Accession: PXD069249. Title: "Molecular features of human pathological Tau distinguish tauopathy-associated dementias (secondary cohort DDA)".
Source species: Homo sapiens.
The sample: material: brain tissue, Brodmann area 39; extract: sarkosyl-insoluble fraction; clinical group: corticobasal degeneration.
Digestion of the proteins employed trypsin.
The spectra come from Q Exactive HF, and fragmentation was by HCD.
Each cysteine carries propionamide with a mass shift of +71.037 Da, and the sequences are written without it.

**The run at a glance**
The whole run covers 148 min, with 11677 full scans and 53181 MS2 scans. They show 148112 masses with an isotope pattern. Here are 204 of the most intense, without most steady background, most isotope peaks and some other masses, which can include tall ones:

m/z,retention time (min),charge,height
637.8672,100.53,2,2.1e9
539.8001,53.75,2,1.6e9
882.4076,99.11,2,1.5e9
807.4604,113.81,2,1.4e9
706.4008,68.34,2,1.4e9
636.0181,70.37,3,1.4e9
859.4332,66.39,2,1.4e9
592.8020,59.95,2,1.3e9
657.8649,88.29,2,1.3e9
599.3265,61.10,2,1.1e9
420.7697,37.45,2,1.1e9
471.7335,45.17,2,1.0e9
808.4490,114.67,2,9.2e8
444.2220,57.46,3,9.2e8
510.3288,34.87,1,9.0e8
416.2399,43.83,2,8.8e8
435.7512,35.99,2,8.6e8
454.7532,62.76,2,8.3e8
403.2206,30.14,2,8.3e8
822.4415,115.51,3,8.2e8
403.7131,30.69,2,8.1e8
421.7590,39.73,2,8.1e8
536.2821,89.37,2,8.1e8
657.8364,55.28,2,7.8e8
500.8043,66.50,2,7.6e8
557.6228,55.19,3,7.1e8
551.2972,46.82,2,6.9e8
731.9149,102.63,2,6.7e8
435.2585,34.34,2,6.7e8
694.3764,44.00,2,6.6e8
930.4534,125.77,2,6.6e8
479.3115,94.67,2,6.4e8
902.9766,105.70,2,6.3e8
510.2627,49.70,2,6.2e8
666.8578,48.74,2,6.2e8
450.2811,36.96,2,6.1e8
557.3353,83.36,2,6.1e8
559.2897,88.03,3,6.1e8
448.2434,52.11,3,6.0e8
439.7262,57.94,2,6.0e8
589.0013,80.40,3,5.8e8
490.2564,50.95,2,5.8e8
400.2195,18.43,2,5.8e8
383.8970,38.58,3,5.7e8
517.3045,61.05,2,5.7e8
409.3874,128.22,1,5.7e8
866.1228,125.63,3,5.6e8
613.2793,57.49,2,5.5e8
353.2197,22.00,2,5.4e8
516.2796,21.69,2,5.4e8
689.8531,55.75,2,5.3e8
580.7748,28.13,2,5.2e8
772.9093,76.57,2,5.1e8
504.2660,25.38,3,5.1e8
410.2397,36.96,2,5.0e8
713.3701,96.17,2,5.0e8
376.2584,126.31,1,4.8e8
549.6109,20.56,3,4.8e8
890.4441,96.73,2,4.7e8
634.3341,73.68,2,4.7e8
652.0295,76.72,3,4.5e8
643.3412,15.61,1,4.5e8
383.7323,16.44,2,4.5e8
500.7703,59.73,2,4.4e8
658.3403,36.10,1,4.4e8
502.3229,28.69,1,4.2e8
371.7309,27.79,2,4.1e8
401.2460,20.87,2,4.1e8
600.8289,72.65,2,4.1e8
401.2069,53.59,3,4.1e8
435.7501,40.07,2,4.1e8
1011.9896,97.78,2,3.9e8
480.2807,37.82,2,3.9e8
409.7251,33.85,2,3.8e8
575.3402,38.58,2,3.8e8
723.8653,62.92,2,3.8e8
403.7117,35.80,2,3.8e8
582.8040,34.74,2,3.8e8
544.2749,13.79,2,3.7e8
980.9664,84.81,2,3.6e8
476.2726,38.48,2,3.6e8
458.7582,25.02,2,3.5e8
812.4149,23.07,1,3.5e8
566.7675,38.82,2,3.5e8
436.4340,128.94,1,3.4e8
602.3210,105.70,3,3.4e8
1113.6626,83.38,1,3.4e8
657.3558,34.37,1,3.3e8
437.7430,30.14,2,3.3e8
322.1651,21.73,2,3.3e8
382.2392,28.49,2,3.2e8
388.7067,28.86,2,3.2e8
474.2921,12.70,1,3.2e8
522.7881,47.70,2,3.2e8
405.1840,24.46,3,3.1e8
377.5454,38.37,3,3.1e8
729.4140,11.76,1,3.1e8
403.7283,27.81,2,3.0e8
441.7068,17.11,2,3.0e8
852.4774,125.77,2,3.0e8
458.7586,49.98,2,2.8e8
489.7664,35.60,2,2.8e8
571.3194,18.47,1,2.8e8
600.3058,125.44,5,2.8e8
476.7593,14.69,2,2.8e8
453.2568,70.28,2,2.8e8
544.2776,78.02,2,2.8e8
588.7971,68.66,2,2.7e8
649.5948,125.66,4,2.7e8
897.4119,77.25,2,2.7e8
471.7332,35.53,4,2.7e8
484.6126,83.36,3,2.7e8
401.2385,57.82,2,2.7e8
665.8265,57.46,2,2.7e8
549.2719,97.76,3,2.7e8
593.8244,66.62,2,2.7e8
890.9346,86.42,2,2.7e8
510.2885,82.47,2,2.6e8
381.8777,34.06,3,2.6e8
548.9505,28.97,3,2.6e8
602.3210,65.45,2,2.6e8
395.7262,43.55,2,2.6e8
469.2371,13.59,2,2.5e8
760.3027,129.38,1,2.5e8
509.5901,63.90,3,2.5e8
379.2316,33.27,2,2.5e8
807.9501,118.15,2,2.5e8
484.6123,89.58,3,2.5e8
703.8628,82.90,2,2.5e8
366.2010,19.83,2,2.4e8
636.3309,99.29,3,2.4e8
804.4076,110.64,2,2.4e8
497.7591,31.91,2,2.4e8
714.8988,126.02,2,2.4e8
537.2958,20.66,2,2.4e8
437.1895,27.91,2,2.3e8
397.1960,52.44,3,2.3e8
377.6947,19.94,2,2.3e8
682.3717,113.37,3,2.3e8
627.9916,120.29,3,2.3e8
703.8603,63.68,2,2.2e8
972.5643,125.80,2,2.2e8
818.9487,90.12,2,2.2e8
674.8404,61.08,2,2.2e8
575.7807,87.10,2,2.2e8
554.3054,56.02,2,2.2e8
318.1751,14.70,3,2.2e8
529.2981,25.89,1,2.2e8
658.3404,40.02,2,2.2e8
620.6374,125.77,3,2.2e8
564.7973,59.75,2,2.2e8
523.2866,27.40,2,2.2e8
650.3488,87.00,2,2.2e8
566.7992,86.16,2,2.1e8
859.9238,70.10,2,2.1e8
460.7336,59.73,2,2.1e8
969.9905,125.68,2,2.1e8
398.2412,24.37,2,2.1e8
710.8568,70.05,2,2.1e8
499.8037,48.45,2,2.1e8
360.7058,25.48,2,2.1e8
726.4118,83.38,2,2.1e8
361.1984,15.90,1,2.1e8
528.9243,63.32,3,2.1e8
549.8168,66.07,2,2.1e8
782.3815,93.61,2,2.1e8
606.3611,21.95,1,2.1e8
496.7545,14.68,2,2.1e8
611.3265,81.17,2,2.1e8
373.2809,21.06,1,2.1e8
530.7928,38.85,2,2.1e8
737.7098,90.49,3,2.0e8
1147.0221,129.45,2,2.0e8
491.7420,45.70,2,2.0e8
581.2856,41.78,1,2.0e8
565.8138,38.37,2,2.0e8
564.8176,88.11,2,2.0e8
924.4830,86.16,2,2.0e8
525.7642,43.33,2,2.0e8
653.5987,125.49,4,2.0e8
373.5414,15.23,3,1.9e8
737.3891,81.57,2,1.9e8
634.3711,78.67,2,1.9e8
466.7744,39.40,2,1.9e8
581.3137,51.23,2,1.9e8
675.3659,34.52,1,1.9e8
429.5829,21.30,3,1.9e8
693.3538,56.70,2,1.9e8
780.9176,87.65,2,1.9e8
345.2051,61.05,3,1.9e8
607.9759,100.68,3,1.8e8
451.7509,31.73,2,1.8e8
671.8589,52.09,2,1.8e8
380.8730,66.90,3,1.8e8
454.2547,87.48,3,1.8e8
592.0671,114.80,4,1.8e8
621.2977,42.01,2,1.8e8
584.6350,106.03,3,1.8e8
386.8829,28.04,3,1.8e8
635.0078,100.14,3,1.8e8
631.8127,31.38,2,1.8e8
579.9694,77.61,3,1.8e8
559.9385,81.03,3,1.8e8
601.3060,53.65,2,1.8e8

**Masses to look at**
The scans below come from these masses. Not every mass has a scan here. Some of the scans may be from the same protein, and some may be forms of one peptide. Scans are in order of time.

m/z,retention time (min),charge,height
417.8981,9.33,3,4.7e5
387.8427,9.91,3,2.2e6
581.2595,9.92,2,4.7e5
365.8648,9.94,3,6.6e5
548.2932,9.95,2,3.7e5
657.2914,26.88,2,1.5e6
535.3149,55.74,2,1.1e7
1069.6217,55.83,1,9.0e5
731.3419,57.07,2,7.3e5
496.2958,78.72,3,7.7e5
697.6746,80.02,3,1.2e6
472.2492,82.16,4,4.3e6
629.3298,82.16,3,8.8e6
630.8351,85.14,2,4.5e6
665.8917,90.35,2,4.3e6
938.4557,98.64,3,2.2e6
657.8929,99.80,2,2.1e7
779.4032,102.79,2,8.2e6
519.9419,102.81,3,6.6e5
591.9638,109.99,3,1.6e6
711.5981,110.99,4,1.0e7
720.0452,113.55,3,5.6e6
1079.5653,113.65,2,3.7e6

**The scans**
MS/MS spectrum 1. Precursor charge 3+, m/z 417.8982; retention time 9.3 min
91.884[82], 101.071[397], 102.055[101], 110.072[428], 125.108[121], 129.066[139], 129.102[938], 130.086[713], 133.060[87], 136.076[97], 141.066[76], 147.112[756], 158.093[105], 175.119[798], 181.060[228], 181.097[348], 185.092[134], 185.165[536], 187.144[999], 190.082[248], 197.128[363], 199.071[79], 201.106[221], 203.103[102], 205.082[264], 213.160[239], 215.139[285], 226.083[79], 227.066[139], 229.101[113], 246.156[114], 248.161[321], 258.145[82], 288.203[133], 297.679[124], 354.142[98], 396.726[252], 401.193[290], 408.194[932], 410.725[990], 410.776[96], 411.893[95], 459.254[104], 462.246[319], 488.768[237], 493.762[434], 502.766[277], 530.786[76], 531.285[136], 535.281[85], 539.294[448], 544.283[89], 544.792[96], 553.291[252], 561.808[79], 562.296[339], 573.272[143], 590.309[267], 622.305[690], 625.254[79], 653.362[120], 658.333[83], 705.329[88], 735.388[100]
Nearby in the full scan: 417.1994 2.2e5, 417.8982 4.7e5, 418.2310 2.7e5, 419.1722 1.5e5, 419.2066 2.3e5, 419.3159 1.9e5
Identified fragments: [(147.112, "y1"), (248.161, "y2"), (658.333, "y6"), (297.679, "b5²⁺"), (410.725, "b7²⁺"), (459.254, "b8²⁺"), (502.766, "b9²⁺"), (553.291, "b10²⁺"), (129.102, "y1-H2O"), (130.086, "y1-NH3"), (539.294, "y10-H2O²⁺"), (493.762, "b9-H2O²⁺"), (544.283, "b10-H2O²⁺"), (411.893, "prec-H2O³⁺"), (102.055, "imm(E)")]
Sequence: RRPPSPEPSTK
Conf.: very strong, 99%
Also possible: none close
Protein: Spectrin beta chain, non-erythrocytic 1 (SPTBN1, Q01082)

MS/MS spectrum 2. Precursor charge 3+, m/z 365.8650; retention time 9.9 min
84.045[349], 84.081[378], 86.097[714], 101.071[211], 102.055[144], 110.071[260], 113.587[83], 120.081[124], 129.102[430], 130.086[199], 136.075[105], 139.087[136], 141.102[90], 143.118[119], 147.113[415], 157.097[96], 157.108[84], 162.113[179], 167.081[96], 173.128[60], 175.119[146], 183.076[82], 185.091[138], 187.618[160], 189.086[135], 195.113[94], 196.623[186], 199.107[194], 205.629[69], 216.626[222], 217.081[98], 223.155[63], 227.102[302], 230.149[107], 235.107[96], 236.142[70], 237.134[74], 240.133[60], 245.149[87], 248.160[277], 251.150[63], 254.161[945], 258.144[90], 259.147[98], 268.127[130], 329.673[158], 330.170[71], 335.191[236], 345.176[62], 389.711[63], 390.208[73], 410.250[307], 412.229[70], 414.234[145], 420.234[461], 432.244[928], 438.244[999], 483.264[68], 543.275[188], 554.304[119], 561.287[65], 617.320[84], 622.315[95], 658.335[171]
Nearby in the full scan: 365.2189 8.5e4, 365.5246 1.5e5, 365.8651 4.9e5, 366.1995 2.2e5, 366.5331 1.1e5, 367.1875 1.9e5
Relative to scan 1, this peptide measures about 156.10 Da lighter. The peaks in common include scan 1's y1, y2 and y6.
Identified fragments: [(147.113, "y1"), (248.160, "y2"), (335.191, "y3"), (432.244, "y4"), (216.626, "y4²⁺"), (561.287, "y5"), (658.335, "y6"), (329.673, "y6²⁺"), (254.161, "b2"), (438.244, "b4"), (129.102, "y1-H2O"), (130.086, "y1-NH3"), (230.149, "y2-H2O"), (414.234, "y4-H2O"), (543.275, "y5-H2O"), (237.134, "b2-NH3"), (420.234, "b4-H2O"), (259.147, "b5-H2O²⁺"), (410.250, "a4"), (157.097, "internal PS-CO"), (167.081, "internal PS-H2O"), (185.091, "internal PS"), (189.086, "internal ST"), (195.113, "internal PP"), (199.107, "internal PE-CO"), (227.102, "internal PE"), (84.045, "imm(E-H2O)"), (84.081, "imm(K-NH3)"), (102.055, "imm(E)")]
Sequence: RPPSPEPSTK
Conf.: very strong, 99%
Also possible: none close
Protein: Spectrin beta chain, non-erythrocytic 1 (SPTBN1, Q01082)

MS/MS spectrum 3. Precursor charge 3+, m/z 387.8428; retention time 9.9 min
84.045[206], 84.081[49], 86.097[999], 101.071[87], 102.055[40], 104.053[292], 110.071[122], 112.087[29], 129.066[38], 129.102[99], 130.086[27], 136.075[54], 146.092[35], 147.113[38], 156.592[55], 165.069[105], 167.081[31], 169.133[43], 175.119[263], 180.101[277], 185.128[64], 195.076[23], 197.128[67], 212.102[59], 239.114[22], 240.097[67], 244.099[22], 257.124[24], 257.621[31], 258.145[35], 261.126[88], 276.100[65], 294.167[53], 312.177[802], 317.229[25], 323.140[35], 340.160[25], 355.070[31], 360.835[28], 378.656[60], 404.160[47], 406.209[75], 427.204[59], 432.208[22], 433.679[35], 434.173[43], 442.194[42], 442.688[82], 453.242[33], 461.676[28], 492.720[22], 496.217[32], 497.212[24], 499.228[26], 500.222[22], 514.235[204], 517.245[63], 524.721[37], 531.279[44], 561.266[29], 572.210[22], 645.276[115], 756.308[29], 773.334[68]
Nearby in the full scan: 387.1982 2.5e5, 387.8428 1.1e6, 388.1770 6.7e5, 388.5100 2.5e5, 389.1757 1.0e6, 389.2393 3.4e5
Identified fragments: [(175.119, "y1"), (312.177, "y2"), (156.592, "y2²⁺"), (427.204, "y3"), (514.235, "y4"), (257.621, "y4²⁺"), (645.276, "y5"), (323.140, "y5²⁺"), (773.334, "y6"), (524.721, "y8²⁺"), (261.126, "b2"), (517.245, "b4"), (294.167, "y2-H2O"), (497.212, "y4-NH3"), (756.308, "y6-NH3"), (378.656, "y6-NH3²⁺"), (442.194, "y7-H2O²⁺"), (442.688, "y7-NH3²⁺"), (492.720, "y8-CH4SO²⁺"), (197.128, "b2-CH4SO"), (453.242, "b4-CH4SO"), (499.228, "b4-H2O"), (257.124, "internal QQ"), (276.100, "internal M[+15.9949]Q"), (404.160, "internal M[+15.9949]QQ"), (84.045, "imm(Q-NH3)"), (86.097, "imm(L/I)"), (101.071, "imm(Q)"), (104.053, "imm(M)"), (110.071, "imm(H)"), (112.087, "imm(R-NH3)")]
Sequence: IM[+15.9949]QQMSDHR
Conf.: very strong, 99%
Also possible: none close
Protein: N(G),N(G)-dimethylarginine dimethylaminohydrolase 1 (DDAH1, O94760)

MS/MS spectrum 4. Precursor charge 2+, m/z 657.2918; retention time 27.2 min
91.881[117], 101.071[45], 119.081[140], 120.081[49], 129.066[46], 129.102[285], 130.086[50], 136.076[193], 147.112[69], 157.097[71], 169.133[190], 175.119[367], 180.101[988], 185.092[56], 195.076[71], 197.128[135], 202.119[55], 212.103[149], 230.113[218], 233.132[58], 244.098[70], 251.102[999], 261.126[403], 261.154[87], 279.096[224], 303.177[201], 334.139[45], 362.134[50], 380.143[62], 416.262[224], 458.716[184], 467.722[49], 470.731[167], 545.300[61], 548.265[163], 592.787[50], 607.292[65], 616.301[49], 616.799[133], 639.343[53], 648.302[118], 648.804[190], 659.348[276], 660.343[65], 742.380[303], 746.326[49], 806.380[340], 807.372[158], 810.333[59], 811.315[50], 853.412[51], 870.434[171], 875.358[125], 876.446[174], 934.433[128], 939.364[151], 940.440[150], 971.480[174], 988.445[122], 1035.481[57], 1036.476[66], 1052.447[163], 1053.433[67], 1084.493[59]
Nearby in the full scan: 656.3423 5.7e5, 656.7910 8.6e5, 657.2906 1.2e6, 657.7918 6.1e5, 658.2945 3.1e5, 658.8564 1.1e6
Identified fragments: [(175.119, "y1"), (303.177, "y2"), (416.262, "y3"), (545.300, "y4"), (659.348, "y5"), (806.380, "y6"), (934.433, "y7"), (467.722, "y7²⁺"), (1035.481, "y8"), (279.096, "b2"), (380.143, "b3"), (742.380, "y6-CH4SO"), (870.434, "y7-CH4SO"), (458.716, "y7-H2O²⁺"), (362.134, "b3-H2O"), (251.102, "a2"), (101.071, "imm(Q)"), (136.076, "imm(Y)"), (1036.476, "y8 M+1")]
Sequence: DYTQM[+15.9949]NELQR
Conf.: very strong, 99%
Also possible: none close
Protein: Glutathione peroxidase 1 (GPX1, P07203)

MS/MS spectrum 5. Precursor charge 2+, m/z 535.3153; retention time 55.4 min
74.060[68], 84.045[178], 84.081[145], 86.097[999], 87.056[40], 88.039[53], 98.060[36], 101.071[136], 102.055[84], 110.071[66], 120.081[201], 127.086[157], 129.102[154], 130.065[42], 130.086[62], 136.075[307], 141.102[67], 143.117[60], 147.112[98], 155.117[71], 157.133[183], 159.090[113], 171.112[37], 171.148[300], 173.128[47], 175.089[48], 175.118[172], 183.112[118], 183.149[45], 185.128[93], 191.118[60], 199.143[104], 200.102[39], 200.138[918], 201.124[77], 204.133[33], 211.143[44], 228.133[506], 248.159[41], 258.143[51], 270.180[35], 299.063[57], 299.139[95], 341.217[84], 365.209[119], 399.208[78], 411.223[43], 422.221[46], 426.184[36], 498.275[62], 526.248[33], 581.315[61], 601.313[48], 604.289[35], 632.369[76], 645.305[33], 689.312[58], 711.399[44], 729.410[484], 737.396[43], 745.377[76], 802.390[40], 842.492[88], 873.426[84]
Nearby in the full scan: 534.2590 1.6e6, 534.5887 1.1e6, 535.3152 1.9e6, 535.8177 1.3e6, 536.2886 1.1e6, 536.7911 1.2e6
Identified fragments: [(147.112, "y1"), (248.159, "y2"), (422.221, "y4"), (729.410, "y7"), (365.209, "y7²⁺"), (842.492, "y8"), (228.133, "b2"), (341.217, "b3"), (129.102, "y1-H2O"), (130.086, "y1-NH3"), (711.399, "y7-H2O"), (87.056, "a1"), (200.138, "a2"), (173.128, "internal LS-CO"), (183.112, "internal LS-H2O"), (183.149, "internal IP-CO"), (201.124, "internal LS"), (211.143, "internal IP"), (74.060, "imm(T)"), (84.081, "imm(K-NH3)"), (86.097, "imm(L/I)")]
Sequence: NIIPPLSSTK
Conf.: very strong, 99%
Also possible: none close
Protein: ATP-dependent (S)-NAD(P)H-hydrate dehydratase (NAXD, Q8IW45)
Further peaks fit a co-eluting peptide: VVAIYDYTK, 2+, precursor 536.29. Ions: b2 199.143, b3 270.180, y3 411.223, y4 526.248, y5 689.312, y6 802.390, y7 873.426

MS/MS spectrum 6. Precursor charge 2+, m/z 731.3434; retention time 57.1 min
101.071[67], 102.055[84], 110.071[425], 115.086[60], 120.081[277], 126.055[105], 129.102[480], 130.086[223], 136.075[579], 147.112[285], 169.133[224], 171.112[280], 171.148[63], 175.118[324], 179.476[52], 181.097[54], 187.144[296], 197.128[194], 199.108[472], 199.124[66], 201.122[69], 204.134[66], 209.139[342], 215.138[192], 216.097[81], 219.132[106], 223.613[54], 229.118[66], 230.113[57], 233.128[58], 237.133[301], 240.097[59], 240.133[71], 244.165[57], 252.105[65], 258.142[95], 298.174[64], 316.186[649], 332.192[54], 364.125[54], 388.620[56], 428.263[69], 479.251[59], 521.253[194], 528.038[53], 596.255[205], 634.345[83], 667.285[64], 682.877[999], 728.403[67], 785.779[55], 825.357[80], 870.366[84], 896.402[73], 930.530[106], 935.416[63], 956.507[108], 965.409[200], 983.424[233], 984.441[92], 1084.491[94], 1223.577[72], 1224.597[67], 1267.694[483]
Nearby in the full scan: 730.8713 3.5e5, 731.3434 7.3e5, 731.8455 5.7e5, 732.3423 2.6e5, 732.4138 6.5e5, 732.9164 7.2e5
Identified fragments: [(219.132, "y2"), (316.186, "y3"), (479.251, "y4"), (252.105, "b2"), (596.255, "b5"), (667.285, "b6"), (825.357, "b8"), (896.402, "b9"), (983.424, "b10"), (201.122, "y2-H2O"), (298.174, "y3-H2O"), (965.409, "b10-H2O"), (230.113, "internal ASA"), (110.071, "imm(H)"), (136.075, "imm(Y)")]
Sequence: NHCGIASAASYPTV
Conf.: very strong, 99%
Also possible: none close
Protein: Procathepsin L (CTSL, P07711)

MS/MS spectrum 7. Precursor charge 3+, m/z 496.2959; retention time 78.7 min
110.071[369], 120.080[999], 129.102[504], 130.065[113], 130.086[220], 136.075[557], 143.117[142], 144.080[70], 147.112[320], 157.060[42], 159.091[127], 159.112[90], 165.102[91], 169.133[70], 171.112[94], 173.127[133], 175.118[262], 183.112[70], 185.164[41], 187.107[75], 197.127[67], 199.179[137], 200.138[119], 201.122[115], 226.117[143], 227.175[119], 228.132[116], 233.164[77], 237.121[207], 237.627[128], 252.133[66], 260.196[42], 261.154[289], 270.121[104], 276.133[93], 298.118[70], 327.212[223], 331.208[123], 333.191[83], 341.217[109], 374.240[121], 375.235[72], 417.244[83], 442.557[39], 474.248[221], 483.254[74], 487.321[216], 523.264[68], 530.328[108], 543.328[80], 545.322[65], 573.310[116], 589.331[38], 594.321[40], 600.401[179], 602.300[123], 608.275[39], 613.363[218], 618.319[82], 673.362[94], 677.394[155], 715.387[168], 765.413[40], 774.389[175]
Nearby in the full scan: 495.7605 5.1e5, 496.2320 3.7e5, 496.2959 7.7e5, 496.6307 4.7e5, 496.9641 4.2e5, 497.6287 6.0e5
Identified fragments: [(147.112, "y1"), (261.154, "y2"), (374.240, "y3"), (487.321, "y4"), (600.401, "y5"), (327.212, "b3"), (474.248, "b4"), (237.627, "b4²⁺"), (573.310, "b5"), (774.389, "b7"), (129.102, "y1-H2O"), (130.086, "y1-NH3"), (545.322, "a5"), (341.217, "internal NIL")]
Sequence: RAVM[+15.9949]VSNILLINK
Conf.: very strong, 99%
Also possible: none close
Protein: Guanine deaminase (GDA, Q9Y2T3)

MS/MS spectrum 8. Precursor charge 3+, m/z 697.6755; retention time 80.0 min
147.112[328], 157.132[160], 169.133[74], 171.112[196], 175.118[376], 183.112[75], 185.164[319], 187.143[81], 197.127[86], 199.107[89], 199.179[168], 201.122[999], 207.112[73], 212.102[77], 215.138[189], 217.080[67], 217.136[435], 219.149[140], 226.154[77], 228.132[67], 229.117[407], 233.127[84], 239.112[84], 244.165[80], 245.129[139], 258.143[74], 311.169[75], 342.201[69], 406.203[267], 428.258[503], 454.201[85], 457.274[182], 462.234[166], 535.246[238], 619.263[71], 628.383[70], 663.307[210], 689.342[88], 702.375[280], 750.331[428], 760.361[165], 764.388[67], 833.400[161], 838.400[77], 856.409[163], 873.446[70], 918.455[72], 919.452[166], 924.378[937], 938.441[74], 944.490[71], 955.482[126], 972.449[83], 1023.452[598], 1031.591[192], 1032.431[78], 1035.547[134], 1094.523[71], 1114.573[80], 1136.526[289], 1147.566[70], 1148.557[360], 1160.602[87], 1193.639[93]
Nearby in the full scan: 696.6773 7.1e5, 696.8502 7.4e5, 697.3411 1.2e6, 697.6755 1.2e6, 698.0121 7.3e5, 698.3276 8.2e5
Identified fragments: [(175.118, "y1"), (406.203, "y4"), (535.246, "y5"), (663.307, "y6"), (750.331, "y7"), (924.378, "y8"), (1023.452, "y9"), (1136.526, "y10"), (229.117, "b2"), (342.201, "b3"), (856.409, "b8"), (955.482, "b9"), (838.400, "b8-H2O"), (938.441, "b9-NH3"), (201.122, "a2"), (228.132, "internal QV")]
Sequence: DILSNGQQVLVCSQEGSSR
Conf.: very strong, 99%
Also possible: none close
Protein: ATP-dependent (S)-NAD(P)H-hydrate dehydratase (NAXD, Q8IW45)

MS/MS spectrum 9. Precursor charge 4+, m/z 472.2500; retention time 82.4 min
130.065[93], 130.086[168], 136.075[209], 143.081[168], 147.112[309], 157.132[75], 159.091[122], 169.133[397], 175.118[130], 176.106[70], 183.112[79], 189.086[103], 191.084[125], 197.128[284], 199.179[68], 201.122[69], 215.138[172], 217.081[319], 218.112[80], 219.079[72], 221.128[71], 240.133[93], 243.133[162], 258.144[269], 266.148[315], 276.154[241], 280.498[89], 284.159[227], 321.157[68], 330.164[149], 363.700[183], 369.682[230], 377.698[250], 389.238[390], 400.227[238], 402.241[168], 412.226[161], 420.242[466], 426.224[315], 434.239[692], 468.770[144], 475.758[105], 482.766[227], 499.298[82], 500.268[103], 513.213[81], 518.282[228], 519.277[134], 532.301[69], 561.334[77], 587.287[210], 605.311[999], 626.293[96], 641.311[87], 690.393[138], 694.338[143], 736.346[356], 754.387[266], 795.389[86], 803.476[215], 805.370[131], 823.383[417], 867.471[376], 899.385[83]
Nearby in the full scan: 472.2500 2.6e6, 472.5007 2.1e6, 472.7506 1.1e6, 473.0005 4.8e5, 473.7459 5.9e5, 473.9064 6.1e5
Identified fragments: [(147.112, "y1"), (276.154, "y2"), (389.238, "y3"), (518.282, "y4"), (605.311, "y5"), (736.346, "y6"), (823.383, "y7"), (641.311, "b5"), (321.157, "b5²⁺"), (754.387, "b6"), (377.698, "b6²⁺"), (867.471, "b7"), (434.239, "b7²⁺"), (482.766, "b8²⁺"), (532.301, "b9²⁺"), (130.086, "y1-NH3"), (258.144, "y2-H2O"), (500.268, "y4-H2O"), (805.370, "y7-H2O"), (690.393, "b6-CH4SO"), (803.476, "b7-CH4SO"), (169.133, "internal PV-CO"), (189.086, "internal SE-CO"), (191.084, "internal SM-CO"), (197.128, "internal PV"), (215.138, "internal EL-CO"), (217.081, "internal SE"), (219.079, "internal SM"), (243.133, "internal EL"), (266.148, "internal PVS-H2O"), (284.159, "internal PVS"), (330.164, "internal SEL"), (513.213, "internal DHM[+15.9949]L")]
Sequence: LKDHM[+15.9949]LIPVSMSELEK
Conf.: very strong, 99%
Also possible: none close
Protein: N(G),N(G)-dimethylarginine dimethylaminohydrolase 1 (DDAH1, O94760)

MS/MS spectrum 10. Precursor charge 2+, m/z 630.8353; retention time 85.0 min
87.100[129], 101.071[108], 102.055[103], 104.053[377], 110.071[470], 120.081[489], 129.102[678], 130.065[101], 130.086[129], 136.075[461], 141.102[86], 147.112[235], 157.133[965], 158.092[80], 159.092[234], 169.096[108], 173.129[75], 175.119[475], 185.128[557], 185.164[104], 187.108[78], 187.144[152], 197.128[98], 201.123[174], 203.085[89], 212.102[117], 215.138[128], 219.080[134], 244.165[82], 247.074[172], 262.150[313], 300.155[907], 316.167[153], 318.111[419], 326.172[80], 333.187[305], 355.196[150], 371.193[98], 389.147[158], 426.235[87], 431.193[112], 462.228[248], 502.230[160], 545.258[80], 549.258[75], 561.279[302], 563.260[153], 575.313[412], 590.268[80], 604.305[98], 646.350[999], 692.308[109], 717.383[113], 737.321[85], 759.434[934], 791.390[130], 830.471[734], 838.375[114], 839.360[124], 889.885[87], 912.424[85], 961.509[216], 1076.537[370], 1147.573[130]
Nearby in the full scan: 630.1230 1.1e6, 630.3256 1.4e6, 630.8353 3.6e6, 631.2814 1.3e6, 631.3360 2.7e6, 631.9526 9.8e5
Identified fragments: [(175.119, "y1"), (333.187, "y3"), (462.228, "y4"), (575.313, "y5"), (646.350, "y6"), (759.434, "y7"), (830.471, "y8"), (961.509, "y9"), (1076.537, "y10"), (1147.573, "y11"), (185.128, "b2"), (300.155, "b3"), (431.193, "b4"), (502.230, "b5"), (158.092, "y1-NH3"), (157.133, "a2"), (203.085, "internal MA"), (219.080, "internal DM-CO"), (247.074, "internal DM"), (316.167, "internal MAL"), (318.111, "internal ADM"), (389.147, "internal ADMA"), (102.055, "imm(E)"), (104.053, "imm(M)")]
Sequence: LADMALALESAR
Conf.: very strong, 99%
Also possible: none close
Protein: Short-chain specific acyl-CoA dehydrogenase, mitochondrial (ACADS, P16219)

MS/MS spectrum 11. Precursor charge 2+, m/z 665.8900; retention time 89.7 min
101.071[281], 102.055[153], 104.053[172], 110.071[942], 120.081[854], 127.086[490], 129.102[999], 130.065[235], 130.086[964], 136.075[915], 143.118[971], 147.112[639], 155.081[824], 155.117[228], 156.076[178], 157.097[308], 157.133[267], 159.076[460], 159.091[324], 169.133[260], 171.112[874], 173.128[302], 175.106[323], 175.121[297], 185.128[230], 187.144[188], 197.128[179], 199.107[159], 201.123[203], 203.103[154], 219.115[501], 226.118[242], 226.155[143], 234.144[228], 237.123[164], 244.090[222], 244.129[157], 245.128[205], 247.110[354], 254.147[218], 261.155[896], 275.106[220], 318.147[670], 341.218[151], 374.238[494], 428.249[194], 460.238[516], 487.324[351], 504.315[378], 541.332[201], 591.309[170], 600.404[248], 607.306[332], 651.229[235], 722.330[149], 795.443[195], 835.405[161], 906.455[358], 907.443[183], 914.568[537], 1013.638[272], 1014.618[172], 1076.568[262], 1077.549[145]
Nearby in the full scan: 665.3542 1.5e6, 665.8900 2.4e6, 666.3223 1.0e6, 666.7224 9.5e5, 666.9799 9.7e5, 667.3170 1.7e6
Compared with scan 7, the neutral mass is about 156.10 Da lighter. Shared peaks include that scan's y1, y2, y3, y4 and y5. Shifted by that mass: that scan's b3 to 171.112 (b2 here), b4 to 318.147 (b3 here).
Identified fragments: [(147.112, "y1"), (261.155, "y2"), (374.238, "y3"), (487.324, "y4"), (600.404, "y5"), (914.568, "y8"), (1013.638, "y9"), (171.112, "b2"), (318.147, "b3"), (129.102, "y1-H2O"), (130.086, "y1-NH3"), (244.129, "y2-NH3"), (143.118, "a2"), (341.218, "internal NIL"), (428.249, "internal SNIL"), (104.053, "imm(M)")]
Sequence: AVM[+15.9949]VSNILLINK
Conf.: very strong, 99%
Also possible: none close
Protein: Guanine deaminase (GDA, Q9Y2T3)
Further peaks fit a co-eluting peptide: GPVGLAIDFPESK, 2+, precursor 665.36. Ions: b2 155.081, y2 234.144, b3 254.147, y4 460.238, y5 607.306, y6 722.330, y8 906.455

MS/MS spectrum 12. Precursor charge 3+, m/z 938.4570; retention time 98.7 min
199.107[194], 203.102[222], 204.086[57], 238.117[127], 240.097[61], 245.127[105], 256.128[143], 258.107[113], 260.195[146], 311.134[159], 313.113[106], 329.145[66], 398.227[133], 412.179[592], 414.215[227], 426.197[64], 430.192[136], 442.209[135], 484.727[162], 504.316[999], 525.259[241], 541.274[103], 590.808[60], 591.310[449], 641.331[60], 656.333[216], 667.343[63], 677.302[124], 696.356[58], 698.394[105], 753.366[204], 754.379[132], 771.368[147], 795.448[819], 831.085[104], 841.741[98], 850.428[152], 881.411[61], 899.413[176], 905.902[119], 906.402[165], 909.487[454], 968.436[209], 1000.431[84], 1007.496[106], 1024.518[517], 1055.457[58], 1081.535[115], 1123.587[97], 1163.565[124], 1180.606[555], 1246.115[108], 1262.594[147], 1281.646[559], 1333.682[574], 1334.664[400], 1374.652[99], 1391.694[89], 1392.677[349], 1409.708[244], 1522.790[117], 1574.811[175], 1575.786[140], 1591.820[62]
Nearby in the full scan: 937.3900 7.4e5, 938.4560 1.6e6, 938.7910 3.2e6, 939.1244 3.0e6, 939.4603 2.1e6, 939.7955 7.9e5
Identified fragments: [(260.195, "y2"), (504.316, "y4"), (698.394, "y6"), (795.448, "y7"), (398.227, "y7²⁺"), (909.487, "y8"), (1024.518, "y9"), (1123.587, "y10"), (1180.606, "y11"), (590.808, "y11²⁺"), (1281.646, "y12"), (641.331, "y12²⁺"), (1409.708, "y13"), (1522.790, "y14"), (1007.496, "y9-NH3"), (1391.694, "y13-H2O"), (1392.677, "y13-NH3"), (696.356, "y13-H2O²⁺"), (199.107, "internal TP"), (245.127, "internal PF"), (329.145, "internal VDN"), (426.197, "internal VDNP")]
Sequence: [+27.9949]-VTPNGYTLDQCIQTGVDNPGHPFIK
Conf.: very weak, 20%
Also possible: VT[+27.9949]PNGYTLDQCIQTGVDNPGHPFIK [very weak, 5%]; VTPNGYT[+27.9949]LDQCIQTGVDNPGHPFIK [very weak, 5%]
The peaks do not settle the modification site.
Protein: Creatine kinase S-type, mitochondrial (CKMT2, P17540), if the peptide is right

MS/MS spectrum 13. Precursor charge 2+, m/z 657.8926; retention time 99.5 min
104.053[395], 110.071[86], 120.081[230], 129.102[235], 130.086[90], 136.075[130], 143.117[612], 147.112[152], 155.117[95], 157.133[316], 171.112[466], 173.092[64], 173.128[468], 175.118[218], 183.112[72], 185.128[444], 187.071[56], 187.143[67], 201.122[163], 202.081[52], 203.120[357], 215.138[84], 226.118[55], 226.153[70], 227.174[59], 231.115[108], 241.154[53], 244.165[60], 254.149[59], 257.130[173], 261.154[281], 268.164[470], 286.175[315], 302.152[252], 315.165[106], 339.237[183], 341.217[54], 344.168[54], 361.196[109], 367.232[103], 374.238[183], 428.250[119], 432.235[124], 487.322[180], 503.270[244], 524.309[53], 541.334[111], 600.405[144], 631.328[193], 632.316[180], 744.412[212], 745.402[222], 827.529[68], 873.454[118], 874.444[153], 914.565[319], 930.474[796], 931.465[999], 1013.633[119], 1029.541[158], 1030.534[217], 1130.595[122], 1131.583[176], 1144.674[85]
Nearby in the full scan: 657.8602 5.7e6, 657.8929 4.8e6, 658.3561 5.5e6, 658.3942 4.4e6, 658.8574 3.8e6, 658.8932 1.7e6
Against scan 11, this peptide measures about 15.99 Da lighter. Recurring here: scan 11's b2, y1, y2, y3, y4, y5, y8 and y9. Shifted by that mass: that scan's b3 to 302.152.
Identified fragments: [(147.112, "y1"), (261.154, "y2"), (374.238, "y3"), (487.322, "y4"), (600.405, "y5"), (827.529, "y7"), (914.565, "y8"), (1013.633, "y9"), (1144.674, "y10"), (171.112, "b2"), (302.152, "b3"), (129.102, "y1-H2O"), (130.086, "y1-NH3"), (143.117, "a2"), (315.165, "internal SNI"), (341.217, "internal NIL"), (428.250, "internal SNIL"), (104.053, "imm(M)")]
Sequence: AVMVSNILLINK
Conf.: very strong, 99%
Also possible: none close
Protein: Guanine deaminase (GDA, Q9Y2T3)
Further peaks fit a co-eluting peptide: LATVGELQAAWR, 2+, precursor 657.86. Ions: y1 175.118, b2 185.128, b3 286.175, y2 361.196, y3 432.235, y4 503.270, y5 631.328, y6 744.412, y7 873.454, y8 930.474, y9 1029.541, y10 1130.595

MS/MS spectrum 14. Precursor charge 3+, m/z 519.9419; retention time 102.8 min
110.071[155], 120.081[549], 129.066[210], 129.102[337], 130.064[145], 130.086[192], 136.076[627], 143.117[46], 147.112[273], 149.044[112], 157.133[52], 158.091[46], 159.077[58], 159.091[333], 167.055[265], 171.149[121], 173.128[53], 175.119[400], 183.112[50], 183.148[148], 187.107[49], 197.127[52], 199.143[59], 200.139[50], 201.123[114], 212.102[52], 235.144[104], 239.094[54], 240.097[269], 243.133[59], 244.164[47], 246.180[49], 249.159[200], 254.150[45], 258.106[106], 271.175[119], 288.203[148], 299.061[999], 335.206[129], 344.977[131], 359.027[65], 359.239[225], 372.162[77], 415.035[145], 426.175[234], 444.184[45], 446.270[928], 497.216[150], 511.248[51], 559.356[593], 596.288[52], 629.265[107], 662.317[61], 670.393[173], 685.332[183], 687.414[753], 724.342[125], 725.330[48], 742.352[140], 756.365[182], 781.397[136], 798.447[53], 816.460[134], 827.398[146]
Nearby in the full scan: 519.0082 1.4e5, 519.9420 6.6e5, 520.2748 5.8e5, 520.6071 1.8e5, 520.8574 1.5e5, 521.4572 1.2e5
Identified fragments: [(175.119, "y1"), (288.203, "y2"), (359.239, "y3"), (446.270, "y4"), (559.356, "y5"), (687.414, "y6"), (816.460, "y7"), (258.106, "b2"), (444.184, "b3"), (629.265, "b5"), (742.352, "b6"), (158.091, "y1-NH3"), (271.175, "y2-NH3"), (670.393, "y6-NH3"), (335.206, "y6-H2O²⁺"), (798.447, "y7-H2O"), (240.097, "b2-H2O"), (426.175, "b3-H2O"), (497.216, "b4-H2O"), (724.342, "b6-H2O"), (725.330, "b6-NH3"), (159.077, "internal SA"), (173.128, "internal LS-CO"), (183.112, "internal LS-H2O"), (201.123, "internal LS"), (243.133, "internal LE"), (159.091, "imm(W)")]
Sequence: EQWANLEQLSAIR
Conf.: strong, 90%
Also possible: none close
Protein: Spectrin beta chain, non-erythrocytic 1 (SPTBN1, Q01082)

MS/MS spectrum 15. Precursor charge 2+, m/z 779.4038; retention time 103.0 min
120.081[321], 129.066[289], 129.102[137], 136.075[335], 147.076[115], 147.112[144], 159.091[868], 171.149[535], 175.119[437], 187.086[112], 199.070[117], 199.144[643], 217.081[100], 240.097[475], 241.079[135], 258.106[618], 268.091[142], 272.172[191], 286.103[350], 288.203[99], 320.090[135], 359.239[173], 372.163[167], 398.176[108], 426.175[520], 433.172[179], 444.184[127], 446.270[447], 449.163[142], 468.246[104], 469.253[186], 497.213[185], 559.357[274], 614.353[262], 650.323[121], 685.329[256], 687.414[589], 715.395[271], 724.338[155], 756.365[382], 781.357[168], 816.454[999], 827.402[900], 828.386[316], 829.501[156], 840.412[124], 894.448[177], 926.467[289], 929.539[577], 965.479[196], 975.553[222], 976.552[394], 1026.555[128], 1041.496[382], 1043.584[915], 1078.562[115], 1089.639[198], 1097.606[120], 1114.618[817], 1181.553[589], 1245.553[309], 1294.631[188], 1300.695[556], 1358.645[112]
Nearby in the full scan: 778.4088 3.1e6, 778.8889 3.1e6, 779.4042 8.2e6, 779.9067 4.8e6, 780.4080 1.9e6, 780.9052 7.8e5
The same neutral mass as scan 14, in a different charge state and at about the same time. Recurring here: scan 14's b3, y1, y2, y3, y4, y5, y6 and y7.
Identified fragments: [(175.119, "y1"), (288.203, "y2"), (359.239, "y3"), (446.270, "y4"), (559.357, "y5"), (687.414, "y6"), (816.454, "y7"), (929.539, "y8"), (1043.584, "y9"), (1114.618, "y10"), (1300.695, "y11"), (258.106, "b2"), (444.184, "b3"), (1026.555, "y9-NH3"), (240.097, "b2-H2O"), (241.079, "b2-NH3"), (426.175, "b3-H2O"), (497.213, "b4-H2O"), (724.338, "b6-H2O"), (1181.553, "b10-H2O"), (372.163, "internal WAN"), (159.091, "imm(W)")]
Sequence: EQWANLEQLSAIR
Conf.: very strong, 99%
Also possible: none close
Protein: Spectrin beta chain, non-erythrocytic 1 (SPTBN1, Q01082)
Further peaks fit a co-eluting peptide: DTSYLFITGPDVVK, 2+, precursor 777.91. Ions: y1 147.112, b2 217.081, y6 614.353, y7 715.395, b7 840.412, y9 975.553

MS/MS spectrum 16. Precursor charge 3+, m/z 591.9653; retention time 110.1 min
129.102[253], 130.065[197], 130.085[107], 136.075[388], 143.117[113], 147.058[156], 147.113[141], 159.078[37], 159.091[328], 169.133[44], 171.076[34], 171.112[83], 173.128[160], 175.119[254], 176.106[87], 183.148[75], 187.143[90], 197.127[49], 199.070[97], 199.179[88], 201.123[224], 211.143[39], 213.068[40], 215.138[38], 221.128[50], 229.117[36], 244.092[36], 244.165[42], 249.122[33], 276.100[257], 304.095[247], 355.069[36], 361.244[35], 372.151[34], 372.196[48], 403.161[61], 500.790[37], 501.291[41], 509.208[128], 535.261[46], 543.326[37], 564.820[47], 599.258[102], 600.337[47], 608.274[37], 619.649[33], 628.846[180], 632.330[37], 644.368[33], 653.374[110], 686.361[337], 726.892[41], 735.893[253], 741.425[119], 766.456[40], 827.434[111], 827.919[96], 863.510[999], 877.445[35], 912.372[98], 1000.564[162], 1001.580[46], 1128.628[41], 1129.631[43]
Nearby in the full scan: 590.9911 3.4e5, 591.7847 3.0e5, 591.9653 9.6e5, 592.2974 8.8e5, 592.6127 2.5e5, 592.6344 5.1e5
Identified fragments: [(175.119, "y1"), (653.374, "y5"), (766.456, "y6"), (863.510, "y7"), (1000.564, "y8"), (500.790, "y8²⁺"), (1128.628, "y10"), (564.820, "y10²⁺"), (600.337, "y11²⁺"), (628.846, "y12²⁺"), (686.361, "y13²⁺"), (735.893, "y14²⁺"), (304.095, "b2"), (403.161, "b3"), (147.058, "a1"), (276.100, "a2"), (183.148, "internal PL-CO"), (201.123, "internal EV-CO"), (211.143, "internal PL"), (229.117, "internal EV"), (244.092, "internal N[+0.9840]GA"), (501.291, "y8²⁺ M+1"), (1129.631, "y10 M+1")]
Sequence: CEVN[+0.9840]GAGAHPLFAFLR
Conf.: strong, 90%
Also possible: none close
Protein: Glutathione peroxidase 1 (GPX1, P07203)

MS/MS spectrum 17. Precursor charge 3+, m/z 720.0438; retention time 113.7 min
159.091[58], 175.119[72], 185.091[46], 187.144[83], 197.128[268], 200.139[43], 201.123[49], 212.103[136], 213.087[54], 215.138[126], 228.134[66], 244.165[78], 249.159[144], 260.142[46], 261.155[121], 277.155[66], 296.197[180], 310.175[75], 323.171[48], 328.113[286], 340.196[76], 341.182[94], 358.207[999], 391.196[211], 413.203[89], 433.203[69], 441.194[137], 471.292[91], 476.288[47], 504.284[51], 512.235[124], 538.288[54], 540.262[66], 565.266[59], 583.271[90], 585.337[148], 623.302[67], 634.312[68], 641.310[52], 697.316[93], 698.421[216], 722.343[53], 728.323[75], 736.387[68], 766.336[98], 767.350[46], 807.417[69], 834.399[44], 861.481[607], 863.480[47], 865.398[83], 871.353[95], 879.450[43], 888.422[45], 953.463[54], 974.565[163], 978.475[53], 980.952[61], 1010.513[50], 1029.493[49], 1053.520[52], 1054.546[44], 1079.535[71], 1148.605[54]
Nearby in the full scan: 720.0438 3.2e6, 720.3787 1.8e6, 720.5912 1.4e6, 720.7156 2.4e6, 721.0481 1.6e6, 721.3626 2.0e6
Identified fragments: [(261.155, "y2"), (358.207, "y3"), (471.292, "y4"), (585.337, "y5"), (698.421, "y6"), (861.481, "y7"), (974.565, "y8"), (1148.605, "y9"), (215.138, "b2"), (641.310, "b6"), (1010.513, "b10"), (340.196, "y3-H2O"), (341.182, "y3-NH3"), (197.128, "b2-H2O"), (296.197, "b3-H2O"), (623.302, "b6-H2O"), (736.387, "b7-H2O"), (807.417, "b8-H2O"), (187.144, "a2"), (185.091, "internal PD-CO"), (200.139, "internal LN-CO"), (201.123, "internal TV"), (212.103, "internal PN"), (213.087, "internal PD"), (228.134, "internal LN"), (249.159, "internal IY-CO"), (277.155, "internal IY"), (328.113, "internal PDD"), (391.196, "internal YLN"), (413.203, "internal TVPD"), (441.194, "internal PDDI"), (504.284, "internal IYLN"), (512.235, "internal PDDIA"), (583.271, "internal PDDIAA")]
Sequence: LTVPDDIAANCIYLNIPNK
Conf.: very strong, 99%
Also possible: none close
Protein: N(G),N(G)-dimethylarginine dimethylaminohydrolase 1 (DDAH1, O94760)

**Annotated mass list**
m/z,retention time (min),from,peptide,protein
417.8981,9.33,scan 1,RRPPSPEPSTK,SPTBN1
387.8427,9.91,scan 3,IM[+15.9949]QQMSDHR,DDAH1
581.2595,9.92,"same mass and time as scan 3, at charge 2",IM[+15.9949]QQMSDHR,DDAH1
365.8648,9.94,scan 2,RPPSPEPSTK,SPTBN1
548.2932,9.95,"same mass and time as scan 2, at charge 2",RPPSPEPSTK,SPTBN1
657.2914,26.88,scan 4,DYTQM[+15.9949]NELQR,GPX1
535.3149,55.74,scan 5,NIIPPLSSTK,NAXD
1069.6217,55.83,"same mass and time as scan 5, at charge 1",NIIPPLSSTK,NAXD
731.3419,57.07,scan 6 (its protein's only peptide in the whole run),NHCGIASAASYPTV,CTSL (rests on one peptide)
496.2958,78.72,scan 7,RAVM[+15.9949]VSNILLINK,GDA
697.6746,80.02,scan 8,DILSNGQQVLVCSQEGSSR,NAXD
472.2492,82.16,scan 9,LKDHM[+15.9949]LIPVSMSELEK,DDAH1
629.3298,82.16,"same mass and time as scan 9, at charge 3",LKDHM[+15.9949]LIPVSMSELEK,DDAH1
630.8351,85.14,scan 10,LADMALALESAR,ACADS
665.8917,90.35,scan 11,AVM[+15.9949]VSNILLINK,GDA
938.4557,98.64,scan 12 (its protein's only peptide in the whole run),[+27.9949]-VTPNGYTLDQCIQTGVDNPGHPFIK (only a guess),"CKMT2, if the peptide is right (rests on one peptide)"
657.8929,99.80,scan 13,AVMVSNILLINK,GDA
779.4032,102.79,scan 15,EQWANLEQLSAIR,SPTBN1
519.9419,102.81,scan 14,EQWANLEQLSAIR,SPTBN1
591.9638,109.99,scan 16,CEVN[+0.9840]GAGAHPLFAFLR,GPX1
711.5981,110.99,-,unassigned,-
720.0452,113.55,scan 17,LTVPDDIAANCIYLNIPNK,DDAH1
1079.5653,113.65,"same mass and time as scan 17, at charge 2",LTVPDDIAANCIYLNIPNK,DDAH1

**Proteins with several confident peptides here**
- Scans 1, 2, 14 and 15: 3 peptides of Spectrin beta chain, non-erythrocytic 1 (SPTBN1, Q01082). These scans cover residues 724-736 and 2098-2108 of its 2364 residues.
- Scans 3, 9 and 17: 3 peptides of N(G),N(G)-dimethylarginine dimethylaminohydrolase 1 (DDAH1, O94760). These scans cover residues 200-208, 212-230 and 252-267 of its 285 residues.
- Scans 4 and 16: 2 peptides of Glutathione peroxidase 1 (GPX1, P07203). These scans cover residues 55-64 and 115-130 of its 203 residues.
- Scans 5 and 8: 2 peptides of ATP-dependent (S)-NAD(P)H-hydrate dehydratase (NAXD, Q8IW45). These scans cover residues 59-68 and 250-268 of its 347 residues.
- Scans 7, 11 and 13: 2 peptides of Guanine deaminase (GDA, Q9Y2T3). These scans cover residues 345-357 of its 454 residues.